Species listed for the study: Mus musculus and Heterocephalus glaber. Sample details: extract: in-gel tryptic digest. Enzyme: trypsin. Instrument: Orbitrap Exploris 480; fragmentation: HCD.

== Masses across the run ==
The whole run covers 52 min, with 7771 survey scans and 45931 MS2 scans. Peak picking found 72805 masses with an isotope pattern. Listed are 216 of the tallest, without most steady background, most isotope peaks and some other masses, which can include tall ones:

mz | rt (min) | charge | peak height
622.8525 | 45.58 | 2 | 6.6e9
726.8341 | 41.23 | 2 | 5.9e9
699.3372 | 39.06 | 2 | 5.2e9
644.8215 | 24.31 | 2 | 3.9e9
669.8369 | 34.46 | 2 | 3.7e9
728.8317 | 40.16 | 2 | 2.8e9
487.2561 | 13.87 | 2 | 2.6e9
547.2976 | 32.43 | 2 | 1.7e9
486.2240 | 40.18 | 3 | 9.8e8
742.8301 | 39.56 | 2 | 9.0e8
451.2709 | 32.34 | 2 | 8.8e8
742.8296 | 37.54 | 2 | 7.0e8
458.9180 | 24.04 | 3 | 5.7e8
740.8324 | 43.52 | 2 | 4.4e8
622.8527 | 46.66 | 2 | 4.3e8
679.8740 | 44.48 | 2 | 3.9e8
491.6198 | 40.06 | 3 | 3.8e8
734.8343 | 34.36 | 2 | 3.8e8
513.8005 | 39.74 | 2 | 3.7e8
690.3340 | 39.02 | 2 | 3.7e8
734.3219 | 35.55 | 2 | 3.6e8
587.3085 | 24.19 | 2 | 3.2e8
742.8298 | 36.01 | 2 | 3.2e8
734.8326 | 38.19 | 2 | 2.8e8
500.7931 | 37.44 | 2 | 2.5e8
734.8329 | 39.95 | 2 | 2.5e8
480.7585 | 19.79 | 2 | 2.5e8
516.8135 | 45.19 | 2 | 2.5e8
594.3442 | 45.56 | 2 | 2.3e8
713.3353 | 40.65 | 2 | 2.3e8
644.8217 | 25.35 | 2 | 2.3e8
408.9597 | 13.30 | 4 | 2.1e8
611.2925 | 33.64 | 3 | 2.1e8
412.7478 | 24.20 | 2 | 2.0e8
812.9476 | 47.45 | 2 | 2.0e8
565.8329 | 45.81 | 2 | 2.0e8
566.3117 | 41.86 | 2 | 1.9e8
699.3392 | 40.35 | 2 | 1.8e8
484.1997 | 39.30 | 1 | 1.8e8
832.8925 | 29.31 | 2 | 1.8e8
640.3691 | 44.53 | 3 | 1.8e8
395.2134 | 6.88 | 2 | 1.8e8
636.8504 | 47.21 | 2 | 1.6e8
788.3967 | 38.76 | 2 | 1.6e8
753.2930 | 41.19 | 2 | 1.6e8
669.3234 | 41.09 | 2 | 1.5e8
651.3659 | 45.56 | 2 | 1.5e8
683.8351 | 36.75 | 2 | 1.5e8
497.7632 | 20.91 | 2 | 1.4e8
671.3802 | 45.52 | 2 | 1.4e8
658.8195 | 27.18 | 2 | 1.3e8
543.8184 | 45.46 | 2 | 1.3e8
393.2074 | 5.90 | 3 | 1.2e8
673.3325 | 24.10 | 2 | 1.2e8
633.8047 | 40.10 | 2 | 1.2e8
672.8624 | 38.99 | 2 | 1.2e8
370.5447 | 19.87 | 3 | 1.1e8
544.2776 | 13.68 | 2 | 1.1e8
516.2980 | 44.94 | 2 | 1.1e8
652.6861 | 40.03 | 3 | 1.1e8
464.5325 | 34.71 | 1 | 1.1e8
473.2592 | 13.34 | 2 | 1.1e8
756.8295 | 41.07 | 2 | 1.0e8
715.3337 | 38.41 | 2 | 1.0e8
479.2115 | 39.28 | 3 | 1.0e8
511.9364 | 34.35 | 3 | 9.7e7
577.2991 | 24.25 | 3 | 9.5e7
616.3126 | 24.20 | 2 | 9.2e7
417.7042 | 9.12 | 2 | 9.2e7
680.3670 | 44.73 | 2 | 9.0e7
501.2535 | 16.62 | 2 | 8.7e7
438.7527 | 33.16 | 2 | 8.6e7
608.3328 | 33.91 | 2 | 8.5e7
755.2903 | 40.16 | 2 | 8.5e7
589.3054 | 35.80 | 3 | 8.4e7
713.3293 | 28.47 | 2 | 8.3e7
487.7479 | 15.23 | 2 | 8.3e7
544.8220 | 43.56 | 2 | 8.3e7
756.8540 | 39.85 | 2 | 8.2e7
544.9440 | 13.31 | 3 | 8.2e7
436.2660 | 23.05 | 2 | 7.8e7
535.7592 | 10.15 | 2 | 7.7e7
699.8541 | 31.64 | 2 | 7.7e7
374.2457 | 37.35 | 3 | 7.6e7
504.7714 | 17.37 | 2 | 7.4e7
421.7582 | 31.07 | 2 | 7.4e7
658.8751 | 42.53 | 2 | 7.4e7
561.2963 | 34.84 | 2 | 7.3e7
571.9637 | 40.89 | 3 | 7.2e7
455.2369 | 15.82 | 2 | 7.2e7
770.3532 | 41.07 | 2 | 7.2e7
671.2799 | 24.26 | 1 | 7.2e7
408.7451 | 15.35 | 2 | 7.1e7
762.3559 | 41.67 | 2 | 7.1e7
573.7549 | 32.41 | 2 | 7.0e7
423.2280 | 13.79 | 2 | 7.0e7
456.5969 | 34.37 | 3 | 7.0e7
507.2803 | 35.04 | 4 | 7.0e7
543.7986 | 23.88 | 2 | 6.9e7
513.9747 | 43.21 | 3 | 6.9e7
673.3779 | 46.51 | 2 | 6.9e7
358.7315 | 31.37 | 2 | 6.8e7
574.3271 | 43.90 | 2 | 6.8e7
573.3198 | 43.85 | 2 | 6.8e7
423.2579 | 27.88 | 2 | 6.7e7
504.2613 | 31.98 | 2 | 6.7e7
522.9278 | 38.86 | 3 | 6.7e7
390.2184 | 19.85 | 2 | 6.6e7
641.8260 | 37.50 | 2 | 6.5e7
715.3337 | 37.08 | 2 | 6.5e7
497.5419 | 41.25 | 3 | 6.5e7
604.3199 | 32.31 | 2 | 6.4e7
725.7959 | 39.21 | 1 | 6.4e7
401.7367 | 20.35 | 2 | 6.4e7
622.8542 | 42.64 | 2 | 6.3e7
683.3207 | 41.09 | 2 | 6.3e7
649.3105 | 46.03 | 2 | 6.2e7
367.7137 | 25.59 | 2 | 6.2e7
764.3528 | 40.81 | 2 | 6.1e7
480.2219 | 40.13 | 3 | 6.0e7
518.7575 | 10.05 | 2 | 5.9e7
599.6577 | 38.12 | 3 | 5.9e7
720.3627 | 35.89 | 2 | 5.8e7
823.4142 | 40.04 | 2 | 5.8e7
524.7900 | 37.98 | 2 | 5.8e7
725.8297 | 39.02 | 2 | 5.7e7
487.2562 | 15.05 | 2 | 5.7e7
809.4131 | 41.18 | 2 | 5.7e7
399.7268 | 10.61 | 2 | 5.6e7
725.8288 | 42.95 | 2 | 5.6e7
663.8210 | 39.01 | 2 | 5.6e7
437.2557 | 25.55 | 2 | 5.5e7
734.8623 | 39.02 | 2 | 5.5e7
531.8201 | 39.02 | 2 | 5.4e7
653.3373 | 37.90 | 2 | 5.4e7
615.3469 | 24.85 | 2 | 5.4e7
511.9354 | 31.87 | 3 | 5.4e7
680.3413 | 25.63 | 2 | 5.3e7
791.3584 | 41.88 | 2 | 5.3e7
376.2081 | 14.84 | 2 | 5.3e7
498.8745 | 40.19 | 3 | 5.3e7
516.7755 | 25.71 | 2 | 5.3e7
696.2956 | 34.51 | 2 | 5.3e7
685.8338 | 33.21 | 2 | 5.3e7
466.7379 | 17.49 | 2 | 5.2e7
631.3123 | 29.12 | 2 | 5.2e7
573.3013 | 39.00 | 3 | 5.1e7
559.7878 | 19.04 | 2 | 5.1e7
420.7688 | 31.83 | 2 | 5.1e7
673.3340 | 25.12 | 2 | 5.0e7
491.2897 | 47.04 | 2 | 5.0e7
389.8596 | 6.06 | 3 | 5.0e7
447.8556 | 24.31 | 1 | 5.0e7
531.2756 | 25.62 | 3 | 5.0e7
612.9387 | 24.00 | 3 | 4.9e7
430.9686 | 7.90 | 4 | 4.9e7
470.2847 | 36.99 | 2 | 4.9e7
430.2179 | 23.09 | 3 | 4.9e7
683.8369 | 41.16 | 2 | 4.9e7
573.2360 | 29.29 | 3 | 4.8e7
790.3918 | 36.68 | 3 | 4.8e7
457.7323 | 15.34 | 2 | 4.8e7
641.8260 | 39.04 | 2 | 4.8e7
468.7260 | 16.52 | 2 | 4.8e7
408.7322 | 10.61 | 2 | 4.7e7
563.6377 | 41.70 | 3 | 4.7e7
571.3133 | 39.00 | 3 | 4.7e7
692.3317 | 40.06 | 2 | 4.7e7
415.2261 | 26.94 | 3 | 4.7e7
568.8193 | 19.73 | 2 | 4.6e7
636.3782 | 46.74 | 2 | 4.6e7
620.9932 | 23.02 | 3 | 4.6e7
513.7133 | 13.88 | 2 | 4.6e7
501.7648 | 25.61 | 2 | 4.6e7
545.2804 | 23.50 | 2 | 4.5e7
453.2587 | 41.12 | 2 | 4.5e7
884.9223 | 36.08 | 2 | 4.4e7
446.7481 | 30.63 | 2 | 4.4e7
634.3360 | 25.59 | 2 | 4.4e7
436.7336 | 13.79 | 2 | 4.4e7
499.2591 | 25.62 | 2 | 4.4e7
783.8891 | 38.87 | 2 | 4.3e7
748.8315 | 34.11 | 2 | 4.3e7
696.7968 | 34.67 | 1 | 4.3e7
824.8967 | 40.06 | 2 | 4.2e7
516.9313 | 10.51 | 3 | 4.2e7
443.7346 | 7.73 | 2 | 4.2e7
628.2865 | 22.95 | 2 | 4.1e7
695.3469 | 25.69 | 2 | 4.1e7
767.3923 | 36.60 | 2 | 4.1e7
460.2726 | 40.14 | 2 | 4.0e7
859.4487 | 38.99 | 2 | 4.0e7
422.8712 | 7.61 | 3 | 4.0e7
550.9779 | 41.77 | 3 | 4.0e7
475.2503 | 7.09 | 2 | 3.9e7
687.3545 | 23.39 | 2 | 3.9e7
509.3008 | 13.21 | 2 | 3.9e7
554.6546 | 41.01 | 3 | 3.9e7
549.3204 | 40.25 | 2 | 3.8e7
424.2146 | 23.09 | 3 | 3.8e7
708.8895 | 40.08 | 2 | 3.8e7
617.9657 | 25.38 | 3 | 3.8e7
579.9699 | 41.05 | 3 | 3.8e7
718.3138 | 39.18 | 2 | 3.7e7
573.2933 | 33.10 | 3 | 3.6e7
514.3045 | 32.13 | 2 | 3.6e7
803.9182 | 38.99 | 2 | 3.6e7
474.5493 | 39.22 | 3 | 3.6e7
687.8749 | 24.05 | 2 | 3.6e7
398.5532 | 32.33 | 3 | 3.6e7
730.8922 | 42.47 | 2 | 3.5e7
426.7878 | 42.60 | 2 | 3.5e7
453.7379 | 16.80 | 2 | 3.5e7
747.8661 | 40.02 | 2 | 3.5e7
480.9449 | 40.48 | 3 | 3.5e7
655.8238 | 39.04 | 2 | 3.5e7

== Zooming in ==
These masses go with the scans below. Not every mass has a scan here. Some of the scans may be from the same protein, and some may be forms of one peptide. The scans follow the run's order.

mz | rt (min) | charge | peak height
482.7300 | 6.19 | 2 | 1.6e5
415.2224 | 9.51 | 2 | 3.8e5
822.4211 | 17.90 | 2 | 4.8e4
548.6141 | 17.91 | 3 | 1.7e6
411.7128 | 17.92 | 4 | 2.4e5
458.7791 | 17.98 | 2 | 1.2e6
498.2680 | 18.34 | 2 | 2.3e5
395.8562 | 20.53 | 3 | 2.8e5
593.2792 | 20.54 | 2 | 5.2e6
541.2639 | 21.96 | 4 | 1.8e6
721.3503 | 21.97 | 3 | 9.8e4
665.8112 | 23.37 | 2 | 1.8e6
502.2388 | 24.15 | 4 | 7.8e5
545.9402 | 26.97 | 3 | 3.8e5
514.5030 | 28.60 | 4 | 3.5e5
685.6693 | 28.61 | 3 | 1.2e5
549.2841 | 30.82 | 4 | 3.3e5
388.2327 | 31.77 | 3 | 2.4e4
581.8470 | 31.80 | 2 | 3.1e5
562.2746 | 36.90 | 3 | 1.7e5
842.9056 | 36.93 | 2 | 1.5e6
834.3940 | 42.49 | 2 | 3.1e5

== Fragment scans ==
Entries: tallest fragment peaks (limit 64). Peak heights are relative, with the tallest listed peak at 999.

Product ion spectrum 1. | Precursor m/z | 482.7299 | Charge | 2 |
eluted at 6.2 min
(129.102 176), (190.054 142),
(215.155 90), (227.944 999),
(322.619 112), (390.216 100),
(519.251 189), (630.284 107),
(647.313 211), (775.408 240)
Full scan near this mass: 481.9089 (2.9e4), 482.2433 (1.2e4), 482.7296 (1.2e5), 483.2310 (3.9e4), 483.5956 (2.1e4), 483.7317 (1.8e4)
Peak labels: 390.22 -> y4, 519.25 -> y5 +E, 647.31 -> y6 +Q, 775.41 -> y7 +K, 190.05 -> b1 +[Acetyl]-M[Oxidation], 630.28 -> y6-NH3
Candidate: [Acetyl]-M[Oxidation]KQEGSAR (confidence 99%)
Protein: 26S proteasome non-ATPase regulatory subunit 3 (Psmd3, P14685, Mus musculus)

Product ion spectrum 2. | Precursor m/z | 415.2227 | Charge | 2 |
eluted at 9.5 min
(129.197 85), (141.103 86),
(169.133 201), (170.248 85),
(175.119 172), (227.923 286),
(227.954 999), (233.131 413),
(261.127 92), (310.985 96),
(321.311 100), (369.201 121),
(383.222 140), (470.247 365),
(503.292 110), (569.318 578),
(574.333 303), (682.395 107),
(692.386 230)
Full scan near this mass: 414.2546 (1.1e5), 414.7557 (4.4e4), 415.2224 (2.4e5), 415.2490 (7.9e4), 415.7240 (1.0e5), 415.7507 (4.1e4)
Peak labels: 175.12 -> y1 +R, 369.20 -> y3 +GH, 470.25 -> y4 +T, 569.32 -> y5 +V, 682.40 -> y6 +I, 261.13 -> b2 +M[Oxidation]I, 233.13 -> a2, 383.22 -> parent-CH4SO++
Candidate: M[Oxidation]IVTGHR (confidence 99%)
Protein: Lon protease homolog, mitochondrial (LONP1, G5C0Q5, Heterocephalus glaber)

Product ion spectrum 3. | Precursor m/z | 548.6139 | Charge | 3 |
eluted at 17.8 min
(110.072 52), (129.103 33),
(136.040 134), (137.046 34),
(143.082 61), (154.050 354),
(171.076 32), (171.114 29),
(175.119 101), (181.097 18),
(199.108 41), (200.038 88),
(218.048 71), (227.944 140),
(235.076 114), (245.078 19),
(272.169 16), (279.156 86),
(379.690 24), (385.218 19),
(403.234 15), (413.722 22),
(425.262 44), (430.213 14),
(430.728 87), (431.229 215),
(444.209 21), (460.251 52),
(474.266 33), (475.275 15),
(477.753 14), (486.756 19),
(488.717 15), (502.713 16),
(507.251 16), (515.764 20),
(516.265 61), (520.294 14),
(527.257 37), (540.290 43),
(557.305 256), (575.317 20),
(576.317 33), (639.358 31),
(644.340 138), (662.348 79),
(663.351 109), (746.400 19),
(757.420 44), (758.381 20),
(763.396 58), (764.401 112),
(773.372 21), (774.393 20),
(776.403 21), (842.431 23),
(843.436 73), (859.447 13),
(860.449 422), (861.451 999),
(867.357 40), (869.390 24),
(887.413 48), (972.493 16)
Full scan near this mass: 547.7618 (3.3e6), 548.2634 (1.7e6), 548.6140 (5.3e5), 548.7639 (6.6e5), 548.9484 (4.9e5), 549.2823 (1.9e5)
Peak labels: 175.12 -> y1 +R, 272.17 -> y2 +P, 460.25 -> y4 +ST, 557.31 -> y5 +P, 279.16 -> y5++, 644.34 -> y6 +S, 757.42 -> y7 +L, 379.69 -> b7++, 887.41 -> b8 +E, 444.21 -> b8++
Candidate: GKKEAEDELSPSTPR (confidence 99%)
Protein: Lon protease homolog, mitochondrial (LONP1, G5C0Q5, Heterocephalus glaber)
Another precursor seems to contribute: SM[Oxidation]PTSTALDR, charge 2, m/z 547.76; its peaks: 235.08 -> b2, 474.27 -> y4, 575.32 -> y5, 662.35 -> y6, 763.40 -> y7, 860.45 -> y8

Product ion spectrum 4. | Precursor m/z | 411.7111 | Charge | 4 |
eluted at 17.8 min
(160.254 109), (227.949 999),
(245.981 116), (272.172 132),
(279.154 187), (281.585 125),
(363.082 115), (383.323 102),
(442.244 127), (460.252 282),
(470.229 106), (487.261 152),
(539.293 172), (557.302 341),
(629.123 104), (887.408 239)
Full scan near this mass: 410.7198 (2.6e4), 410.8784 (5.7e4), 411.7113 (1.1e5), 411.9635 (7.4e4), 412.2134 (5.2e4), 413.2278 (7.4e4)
Same neutral mass as scan 3, in a different charge state and at about the same time. The peaks in common include that scan's b8, y2, y4, y5 and y5++.
Peak labels: 272.17 -> y2 +PR, 460.25 -> y4 +ST, 557.30 -> y5 +P, 279.15 -> y5++, 887.41 -> b8, 442.24 -> y4-H2O, 539.29 -> y5-H2O
Candidate: GKKEAEDELSPSTPR (confidence 90%)
Protein: Lon protease homolog, mitochondrial (LONP1, G5C0Q5, Heterocephalus glaber)

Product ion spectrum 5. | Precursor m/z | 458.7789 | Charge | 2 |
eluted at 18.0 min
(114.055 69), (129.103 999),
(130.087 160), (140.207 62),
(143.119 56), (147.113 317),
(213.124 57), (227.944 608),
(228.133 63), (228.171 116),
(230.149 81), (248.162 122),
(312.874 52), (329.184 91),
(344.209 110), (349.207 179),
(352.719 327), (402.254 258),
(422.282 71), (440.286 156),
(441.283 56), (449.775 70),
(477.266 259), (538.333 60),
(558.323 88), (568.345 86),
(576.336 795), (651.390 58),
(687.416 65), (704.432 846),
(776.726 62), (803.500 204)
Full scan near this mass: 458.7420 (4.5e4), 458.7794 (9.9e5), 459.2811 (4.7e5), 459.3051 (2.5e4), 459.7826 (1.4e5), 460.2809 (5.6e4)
Peak labels: 147.11 -> y1 +K, 248.16 -> y2 +T, 349.21 -> y3 +T, 477.27 -> y4 +Q, 576.34 -> y5 +V, 704.43 -> y6 +K, 352.72 -> y6++, 803.50 -> y7 +V, 402.25 -> y7++, 114.06 -> b1 +[Acetyl]-A, 213.12 -> b2 +V, 440.29 -> b4 +KV, 568.35 -> b5 +Q, 129.10 -> y1-H2O, 130.09 -> y1-NH3, 230.15 -> y2-H2O, 558.32 -> y5-H2O, 344.21 -> y6-NH3++, 422.28 -> b4-H2O, 651.39 -> b6-H2O, 449.78 -> parent-H2O++, 228.13 -> int VQ, 228.17 -> int VK, 329.18 -> int VQT
Candidate: [Acetyl]-AVKVQTTK (confidence 99%)
Protein: Calcium-binding mitochondrial carrier protein Aralar1 (SLC25A12, G5ANG4, Heterocephalus glaber)

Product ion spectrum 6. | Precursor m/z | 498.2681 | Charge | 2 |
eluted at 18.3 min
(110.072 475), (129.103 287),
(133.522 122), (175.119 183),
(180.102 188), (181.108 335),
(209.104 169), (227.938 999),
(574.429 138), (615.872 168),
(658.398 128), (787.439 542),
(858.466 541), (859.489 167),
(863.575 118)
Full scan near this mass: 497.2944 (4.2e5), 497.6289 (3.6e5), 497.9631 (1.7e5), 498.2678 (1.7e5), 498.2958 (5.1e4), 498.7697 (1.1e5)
Peak labels: 175.12 -> y1 +R, 658.40 -> y6, 787.44 -> y7 +E, 858.47 -> y8 +A, 209.10 -> b2 +HA, 181.11 -> a2, 110.07 -> imm H
Candidate: HAEALAVER (confidence 99%)
Protein: Lon protease homolog, mitochondrial (LONP1, G5C0Q5, Heterocephalus glaber)

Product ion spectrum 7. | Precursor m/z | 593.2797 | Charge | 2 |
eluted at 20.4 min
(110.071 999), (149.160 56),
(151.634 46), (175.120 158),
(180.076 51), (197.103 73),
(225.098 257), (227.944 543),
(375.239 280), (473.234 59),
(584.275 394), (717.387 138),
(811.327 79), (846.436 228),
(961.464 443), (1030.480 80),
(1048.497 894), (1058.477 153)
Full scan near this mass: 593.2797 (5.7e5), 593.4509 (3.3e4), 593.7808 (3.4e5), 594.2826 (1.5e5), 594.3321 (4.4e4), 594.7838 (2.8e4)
Peak labels: 175.12 -> y1 +R, 375.24 -> y3 +LS, 717.39 -> y6 +NLD, 846.44 -> y7 +E, 961.46 -> y8 +D, 1048.50 -> y9 +S, 225.10 -> b2 +HS, 811.33 -> b7, 473.23 -> y4-NH3, 1030.48 -> y9-H2O, 197.10 -> a2, 584.28 -> parent-H2O++, 110.07 -> imm H
Candidate: HSDENLDLSR (confidence 99%)
Protein: Lon protease homolog, mitochondrial (LONP1, G5C0Q5, Heterocephalus glaber)

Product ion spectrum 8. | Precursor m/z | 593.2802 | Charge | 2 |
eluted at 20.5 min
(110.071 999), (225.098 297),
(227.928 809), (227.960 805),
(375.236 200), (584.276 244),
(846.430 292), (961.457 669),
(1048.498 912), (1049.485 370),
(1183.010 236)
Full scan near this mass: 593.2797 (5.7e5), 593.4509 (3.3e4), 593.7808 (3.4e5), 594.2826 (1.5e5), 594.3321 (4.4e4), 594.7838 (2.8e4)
The same precursor as scan 7 and at about the same time. Recurring here: scan 7's b2, y3, y7, y8 and y9.
Peak labels: 375.24 -> y3 +LSR, 846.43 -> y7, 961.46 -> y8 +D, 1048.50 -> y9 +S, 225.10 -> b2 +HS, 584.28 -> parent-H2O++, 110.07 -> imm H
Candidate: HSDENLDLSR (confidence 90%)
Protein: Lon protease homolog, mitochondrial (LONP1, G5C0Q5, Heterocephalus glaber)

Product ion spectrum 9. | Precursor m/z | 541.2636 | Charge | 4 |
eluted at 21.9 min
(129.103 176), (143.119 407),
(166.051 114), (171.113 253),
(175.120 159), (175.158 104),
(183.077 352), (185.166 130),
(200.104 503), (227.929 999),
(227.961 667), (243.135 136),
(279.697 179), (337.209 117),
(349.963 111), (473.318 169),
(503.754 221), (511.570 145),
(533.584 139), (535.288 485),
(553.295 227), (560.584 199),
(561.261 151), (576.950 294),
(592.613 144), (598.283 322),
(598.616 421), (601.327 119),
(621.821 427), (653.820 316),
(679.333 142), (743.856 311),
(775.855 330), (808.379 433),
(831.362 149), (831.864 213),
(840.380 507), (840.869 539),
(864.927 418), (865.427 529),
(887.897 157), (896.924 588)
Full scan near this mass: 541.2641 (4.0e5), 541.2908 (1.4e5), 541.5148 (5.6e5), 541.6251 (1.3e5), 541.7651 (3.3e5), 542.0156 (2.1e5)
Peak labels: 175.12 -> y1 +R, 279.70 -> y4++ +VKR, 337.21 -> y5++ +D, 503.75 -> y8++ +GM[Oxidation]E, 653.82 -> y10++ +HY, 775.86 -> y12++ +ED, 840.38 -> y13++ +E, 560.58 -> y13+++, 896.92 -> y14++ +L, 598.28 -> y14+++, 200.10 -> b2 +AQ, 621.82 -> y10-CH4SO++, 743.86 -> y12-CH4SO++, 808.38 -> y13-CH4SO++, 831.36 -> y13-H2O++, 831.86 -> y13-NH3++, 864.93 -> y14-CH4SO++, 183.08 -> b2-NH3, 598.62 -> y14+++ iso1, 865.43 -> y14-CH4SO++ iso1
Candidate: AQAVLEEDHYGM[Oxidation]EDVKRR (confidence 99%)
Protein: Lon protease homolog, mitochondrial (LONP1, G5C0Q5, Heterocephalus glaber)

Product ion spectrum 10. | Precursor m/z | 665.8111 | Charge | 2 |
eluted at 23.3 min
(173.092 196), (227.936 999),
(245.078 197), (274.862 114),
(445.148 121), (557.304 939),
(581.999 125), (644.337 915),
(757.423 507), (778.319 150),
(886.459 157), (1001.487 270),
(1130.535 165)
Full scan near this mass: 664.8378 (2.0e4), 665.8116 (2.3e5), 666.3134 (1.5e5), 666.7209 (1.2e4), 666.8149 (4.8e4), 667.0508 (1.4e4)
Compared with scan 3, this peptide measures about 313.21 Da lighter. Recurring here: that scan's y5, y6 and y7.
Peak labels: 557.30 -> y5, 644.34 -> y6 +S, 757.42 -> y7 +L, 886.46 -> y8 +E, 1001.49 -> y9 +D, 1130.54 -> y10 +E, 445.15 -> b4, 173.09 -> a2, 245.08 -> int ED
Candidate: EAEDELSPSTPR (confidence 99%)
Protein: Lon protease homolog, mitochondrial (LONP1, G5C0Q5, Heterocephalus glaber)

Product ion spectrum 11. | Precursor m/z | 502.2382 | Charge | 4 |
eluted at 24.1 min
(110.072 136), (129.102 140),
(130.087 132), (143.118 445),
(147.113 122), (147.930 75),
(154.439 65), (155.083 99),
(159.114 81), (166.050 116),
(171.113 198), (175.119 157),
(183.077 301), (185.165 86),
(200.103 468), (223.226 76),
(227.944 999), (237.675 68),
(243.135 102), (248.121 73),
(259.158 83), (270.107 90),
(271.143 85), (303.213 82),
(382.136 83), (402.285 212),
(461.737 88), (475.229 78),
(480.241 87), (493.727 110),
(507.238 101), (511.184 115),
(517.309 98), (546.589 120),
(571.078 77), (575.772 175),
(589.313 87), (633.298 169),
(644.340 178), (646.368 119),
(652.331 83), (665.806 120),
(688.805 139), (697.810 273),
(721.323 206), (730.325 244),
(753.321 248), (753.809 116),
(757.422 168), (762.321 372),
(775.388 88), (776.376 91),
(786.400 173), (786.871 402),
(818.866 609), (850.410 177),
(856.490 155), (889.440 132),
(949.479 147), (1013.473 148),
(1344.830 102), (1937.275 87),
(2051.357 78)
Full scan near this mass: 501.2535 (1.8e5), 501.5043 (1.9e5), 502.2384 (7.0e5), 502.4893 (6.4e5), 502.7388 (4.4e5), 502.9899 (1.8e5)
Relative to scan 9, the neutral mass is about 156.10 Da lighter. The peaks in common include scan 9's b2 and y1. Shifted by that mass, divided by the ion's charge: scan 9's y5++ to 259.16 (y4++ here), y10++ to 575.77 (y9++ here), y12++ to 697.81 (y11++ here), y13++ to 762.32 (y12++ here), y14++ to 818.87 (y13++ here).
Peak labels: 175.12 -> y1 +R, 303.21 -> y2 +K, 402.29 -> y3 +V, 517.31 -> y4 +D, 259.16 -> y4++, 850.41 -> y7 +GM[Oxidation]E, 1013.47 -> y8 +Y, 507.24 -> y8++, 575.77 -> y9++ +H, 697.81 -> y11++ +ED, 762.32 -> y12++ +E, 818.87 -> y13++ +L, 200.10 -> b2 +AQ, 271.14 -> b3 +A, 775.39 -> y6-H2O, 949.48 -> y8-CH4SO, 665.81 -> y11-CH4SO++, 688.81 -> y11-H2O++, 730.33 -> y12-CH4SO++, 753.32 -> y12-H2O++, 753.81 -> y12-NH3++, 786.87 -> y13-CH4SO++, 183.08 -> b2-NH3, 382.14 -> int EDH, 110.07 -> imm H
Candidate: AQAVLEEDHYGM[Oxidation]EDVKR (confidence 99%)
Protein: Lon protease homolog, mitochondrial (LONP1, G5C0Q5, Heterocephalus glaber)

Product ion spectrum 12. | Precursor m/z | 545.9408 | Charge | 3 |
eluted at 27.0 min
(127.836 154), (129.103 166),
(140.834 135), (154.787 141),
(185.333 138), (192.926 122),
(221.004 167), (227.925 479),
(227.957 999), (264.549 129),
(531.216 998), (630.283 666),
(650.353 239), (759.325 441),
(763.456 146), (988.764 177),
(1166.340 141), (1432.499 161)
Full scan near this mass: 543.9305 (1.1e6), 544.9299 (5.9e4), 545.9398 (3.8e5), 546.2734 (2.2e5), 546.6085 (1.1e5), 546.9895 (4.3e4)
Peak labels: 650.35 -> y5, 531.22 -> b5, 630.28 -> b6 +V, 759.33 -> b7 +E, 129.10 -> y1-H2O
Candidate: DRGSDVENLDKLM[Oxidation]K (confidence 90%)
Protein: ATP-dependent zinc metalloprotease YME1L1 (YME1L1, A0A0P6JFC2, Heterocephalus glaber)

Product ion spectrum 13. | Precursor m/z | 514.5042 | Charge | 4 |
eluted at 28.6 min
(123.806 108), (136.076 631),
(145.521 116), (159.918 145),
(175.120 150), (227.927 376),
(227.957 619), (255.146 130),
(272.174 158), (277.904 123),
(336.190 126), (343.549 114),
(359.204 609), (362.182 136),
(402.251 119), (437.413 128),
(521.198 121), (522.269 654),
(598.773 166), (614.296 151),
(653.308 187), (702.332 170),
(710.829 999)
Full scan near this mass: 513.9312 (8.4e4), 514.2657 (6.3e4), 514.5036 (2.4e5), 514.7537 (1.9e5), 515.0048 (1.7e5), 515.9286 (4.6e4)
Peak labels: 175.12 -> y1 +R, 272.17 -> y2 +P, 359.20 -> y3 +S, 522.27 -> y4 +Y, 362.18 -> b3 +[Gln->pyro-Glu]-QIH, 653.31 -> b11++, 710.83 -> b12++ +D, 255.15 -> y2-NH3, 136.08 -> imm Y
Candidate: [Gln->pyro-Glu]-QIHKLNRDDDSDLYSPR (confidence 90%)
Protein: Sorbin and SH3 domain-containing protein 1 isoform 2 (SORBS1, A0A0P6JD51, Heterocephalus glaber)

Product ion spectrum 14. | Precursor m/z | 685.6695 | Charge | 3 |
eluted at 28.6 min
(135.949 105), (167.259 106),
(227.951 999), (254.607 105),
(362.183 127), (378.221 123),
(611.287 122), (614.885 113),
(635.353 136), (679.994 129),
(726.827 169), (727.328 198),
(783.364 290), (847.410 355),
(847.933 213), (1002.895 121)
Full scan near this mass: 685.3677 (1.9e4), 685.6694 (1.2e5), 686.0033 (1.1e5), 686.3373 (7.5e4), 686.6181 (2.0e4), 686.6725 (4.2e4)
Peak labels: 635.35 -> y5, 726.83 -> y12++, 783.36 -> y13++ +L, 847.41 -> y14++ +K, 362.18 -> b3 +[Gln->pyro-Glu]-QIH, 679.99 -> parent-NH3+++, 727.33 -> y12++ iso1
Candidate: [Gln->pyro-Glu]-QIHKLNRDDDSDLYSPR (confidence 90%)
Protein: Sorbin and SH3 domain-containing protein 1 isoform 2 (SORBS1, A0A0P6JD51, Heterocephalus glaber)

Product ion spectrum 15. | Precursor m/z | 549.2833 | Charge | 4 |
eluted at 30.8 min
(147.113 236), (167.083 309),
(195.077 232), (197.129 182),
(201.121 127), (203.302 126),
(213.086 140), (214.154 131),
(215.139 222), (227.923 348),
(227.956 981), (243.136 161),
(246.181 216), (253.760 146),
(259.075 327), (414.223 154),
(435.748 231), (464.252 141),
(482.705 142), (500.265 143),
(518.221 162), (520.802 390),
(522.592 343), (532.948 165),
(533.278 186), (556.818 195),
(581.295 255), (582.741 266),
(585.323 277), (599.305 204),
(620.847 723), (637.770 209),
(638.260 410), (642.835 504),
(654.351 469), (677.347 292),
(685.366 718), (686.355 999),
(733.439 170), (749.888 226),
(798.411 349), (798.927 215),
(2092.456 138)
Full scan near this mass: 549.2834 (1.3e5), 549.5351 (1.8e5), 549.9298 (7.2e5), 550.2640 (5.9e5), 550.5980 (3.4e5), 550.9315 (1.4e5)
Peak labels: 464.25 -> y7++, 520.80 -> y8++ +L, 585.32 -> y9++ +E, 620.85 -> y10++ +A, 414.22 -> y10+++, 685.37 -> y11++ +E, 749.89 -> y12++ +E, 500.27 -> y12+++, 798.41 -> y13++ +P, 599.31 -> b5, 581.30 -> b5-H2O, 214.15 -> a2
Candidate: QLEVEPEEAELENRQKPR (confidence 90%)
Protein: Lon protease homolog, mitochondrial (LONP1, G5C0Q5, Heterocephalus glaber)

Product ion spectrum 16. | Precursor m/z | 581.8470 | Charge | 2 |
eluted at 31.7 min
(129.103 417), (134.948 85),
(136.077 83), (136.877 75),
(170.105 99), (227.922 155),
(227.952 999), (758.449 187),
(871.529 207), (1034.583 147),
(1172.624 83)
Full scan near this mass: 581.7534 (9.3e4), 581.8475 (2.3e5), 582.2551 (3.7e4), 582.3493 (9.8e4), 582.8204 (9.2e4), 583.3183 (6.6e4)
Peak labels: 758.45 -> y6, 871.53 -> y7 +L, 1034.58 -> y8 +Y, 129.10 -> y1-H2O, 136.08 -> imm Y
Candidate: KYLLQEQLK (confidence 90%)
Protein: Lon protease homolog, mitochondrial (LONP1, G5C0Q5, Heterocephalus glaber)

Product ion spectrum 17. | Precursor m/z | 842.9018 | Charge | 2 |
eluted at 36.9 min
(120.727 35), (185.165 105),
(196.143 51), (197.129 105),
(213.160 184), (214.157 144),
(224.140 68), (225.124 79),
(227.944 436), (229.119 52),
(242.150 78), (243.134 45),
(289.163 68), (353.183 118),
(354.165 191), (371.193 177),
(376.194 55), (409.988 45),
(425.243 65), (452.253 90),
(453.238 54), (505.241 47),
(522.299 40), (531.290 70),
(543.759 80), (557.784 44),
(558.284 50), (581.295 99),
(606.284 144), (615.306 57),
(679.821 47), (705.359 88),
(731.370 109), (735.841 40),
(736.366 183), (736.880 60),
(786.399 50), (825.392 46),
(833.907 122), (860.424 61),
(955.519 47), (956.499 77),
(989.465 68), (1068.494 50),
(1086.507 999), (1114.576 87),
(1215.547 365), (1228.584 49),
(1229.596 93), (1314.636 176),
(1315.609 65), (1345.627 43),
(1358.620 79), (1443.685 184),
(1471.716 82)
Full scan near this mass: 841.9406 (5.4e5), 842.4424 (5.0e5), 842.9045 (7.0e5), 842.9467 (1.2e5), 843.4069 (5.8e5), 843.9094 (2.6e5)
Peak labels: 289.16 -> y2 +NR, 531.29 -> y4 +LE, 731.37 -> y6 +AE, 860.42 -> y7 +E, 989.47 -> y8 +E, 1086.51 -> y9 +P, 543.76 -> y9++, 1215.55 -> y10 +E, 1314.64 -> y11 +V, 1443.69 -> y12 +E, 242.15 -> b2 +QL, 371.19 -> b3 +E, 825.39 -> b7, 1068.49 -> y9-H2O, 224.14 -> b2-H2O, 225.12 -> b2-NH3, 353.18 -> b3-H2O, 354.17 -> b3-NH3, 452.25 -> b4-H2O, 453.24 -> b4-NH3, 581.30 -> b5-H2O, 214.16 -> a2, 833.91 -> parent-H2O++, 229.12 -> int EV, 243.13 -> int LE
Candidate: QLEVEPEEAELENR (confidence 90%)
Protein: Lon protease homolog, mitochondrial (LONP1, G5C0Q5, Heterocephalus glaber)

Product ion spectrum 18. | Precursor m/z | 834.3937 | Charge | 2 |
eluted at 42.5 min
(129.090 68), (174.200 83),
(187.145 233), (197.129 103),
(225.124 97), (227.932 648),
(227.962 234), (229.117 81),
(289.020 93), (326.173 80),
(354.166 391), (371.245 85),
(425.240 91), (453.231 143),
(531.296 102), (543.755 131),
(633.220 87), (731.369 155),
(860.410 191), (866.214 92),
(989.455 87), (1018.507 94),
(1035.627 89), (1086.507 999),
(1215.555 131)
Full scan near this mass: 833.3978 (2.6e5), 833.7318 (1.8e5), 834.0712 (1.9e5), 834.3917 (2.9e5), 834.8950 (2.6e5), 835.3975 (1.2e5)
Against scan 17, this peptide measures about 17.02 Da lighter. Recurring here: scan 17's y4, y6, y7, y8, y9, y9++ and y10.
Peak labels: 531.30 -> y4, 731.37 -> y6 +AE, 860.41 -> y7 +E, 989.46 -> y8 +E, 1086.51 -> y9 +P, 543.76 -> y9++, 1215.56 -> y10 +E, 225.12 -> b2 +[Gln->pyro-Glu]-QL, 354.17 -> b3 +E, 453.23 -> b4 +V, 197.13 -> a2, 326.17 -> a3, 425.24 -> a4, 229.12 -> int EV
Candidate: [Gln->pyro-Glu]-QLEVEPEEAELENR (confidence 99%)
Protein: Lon protease homolog, mitochondrial (LONP1, G5C0Q5, Heterocephalus glaber)

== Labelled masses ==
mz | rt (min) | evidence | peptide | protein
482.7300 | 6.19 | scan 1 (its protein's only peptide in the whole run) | [Acetyl]-M[Oxidation]KQEGSAR | Psmd3 (rests on one peptide)
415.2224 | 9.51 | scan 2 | M[Oxidation]IVTGHR | LONP1
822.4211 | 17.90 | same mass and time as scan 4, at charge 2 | GKKEAEDELSPSTPR | LONP1
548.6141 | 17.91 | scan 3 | GKKEAEDELSPSTPR | LONP1
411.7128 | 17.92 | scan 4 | GKKEAEDELSPSTPR | LONP1
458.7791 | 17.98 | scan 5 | [Acetyl]-AVKVQTTK | SLC25A12
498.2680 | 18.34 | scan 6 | HAEALAVER | LONP1
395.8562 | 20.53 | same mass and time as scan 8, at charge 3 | HSDENLDLSR | LONP1
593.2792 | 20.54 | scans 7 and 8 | HSDENLDLSR | LONP1
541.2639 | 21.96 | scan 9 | AQAVLEEDHYGM[Oxidation]EDVKRR | LONP1
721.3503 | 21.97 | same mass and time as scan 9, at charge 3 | AQAVLEEDHYGM[Oxidation]EDVKRR | LONP1
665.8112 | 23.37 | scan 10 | EAEDELSPSTPR | LONP1
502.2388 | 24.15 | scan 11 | AQAVLEEDHYGM[Oxidation]EDVKR | LONP1
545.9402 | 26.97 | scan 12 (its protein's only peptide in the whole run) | DRGSDVENLDKLM[Oxidation]K | YME1L1 (rests on one peptide)
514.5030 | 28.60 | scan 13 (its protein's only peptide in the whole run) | [Gln->pyro-Glu]-QIHKLNRDDDSDLYSPR | SORBS1 (rests on one peptide)
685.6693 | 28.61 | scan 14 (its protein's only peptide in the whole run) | [Gln->pyro-Glu]-QIHKLNRDDDSDLYSPR | SORBS1 (rests on one peptide)
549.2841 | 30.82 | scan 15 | QLEVEPEEAELENRQKPR | LONP1
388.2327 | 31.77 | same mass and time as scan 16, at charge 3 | KYLLQEQLK | LONP1
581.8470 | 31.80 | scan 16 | KYLLQEQLK | LONP1
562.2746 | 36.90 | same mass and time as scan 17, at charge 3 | QLEVEPEEAELENR | LONP1
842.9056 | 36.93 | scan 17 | QLEVEPEEAELENR | LONP1
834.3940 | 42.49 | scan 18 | [Gln->pyro-Glu]-QLEVEPEEAELENR | LONP1

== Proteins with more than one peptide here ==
- Scans 2, 3, 4, 6, 7, 8, 9, 10, 11, 15, 16, 17 and 18: 10 peptides of Lon protease homolog, mitochondrial (LONP1, G5C0Q5, Heterocephalus glaber). These scans cover residues 92-98, 105-122, 128-142, 279-287, 407-434 and 887-895 of its 895 residues.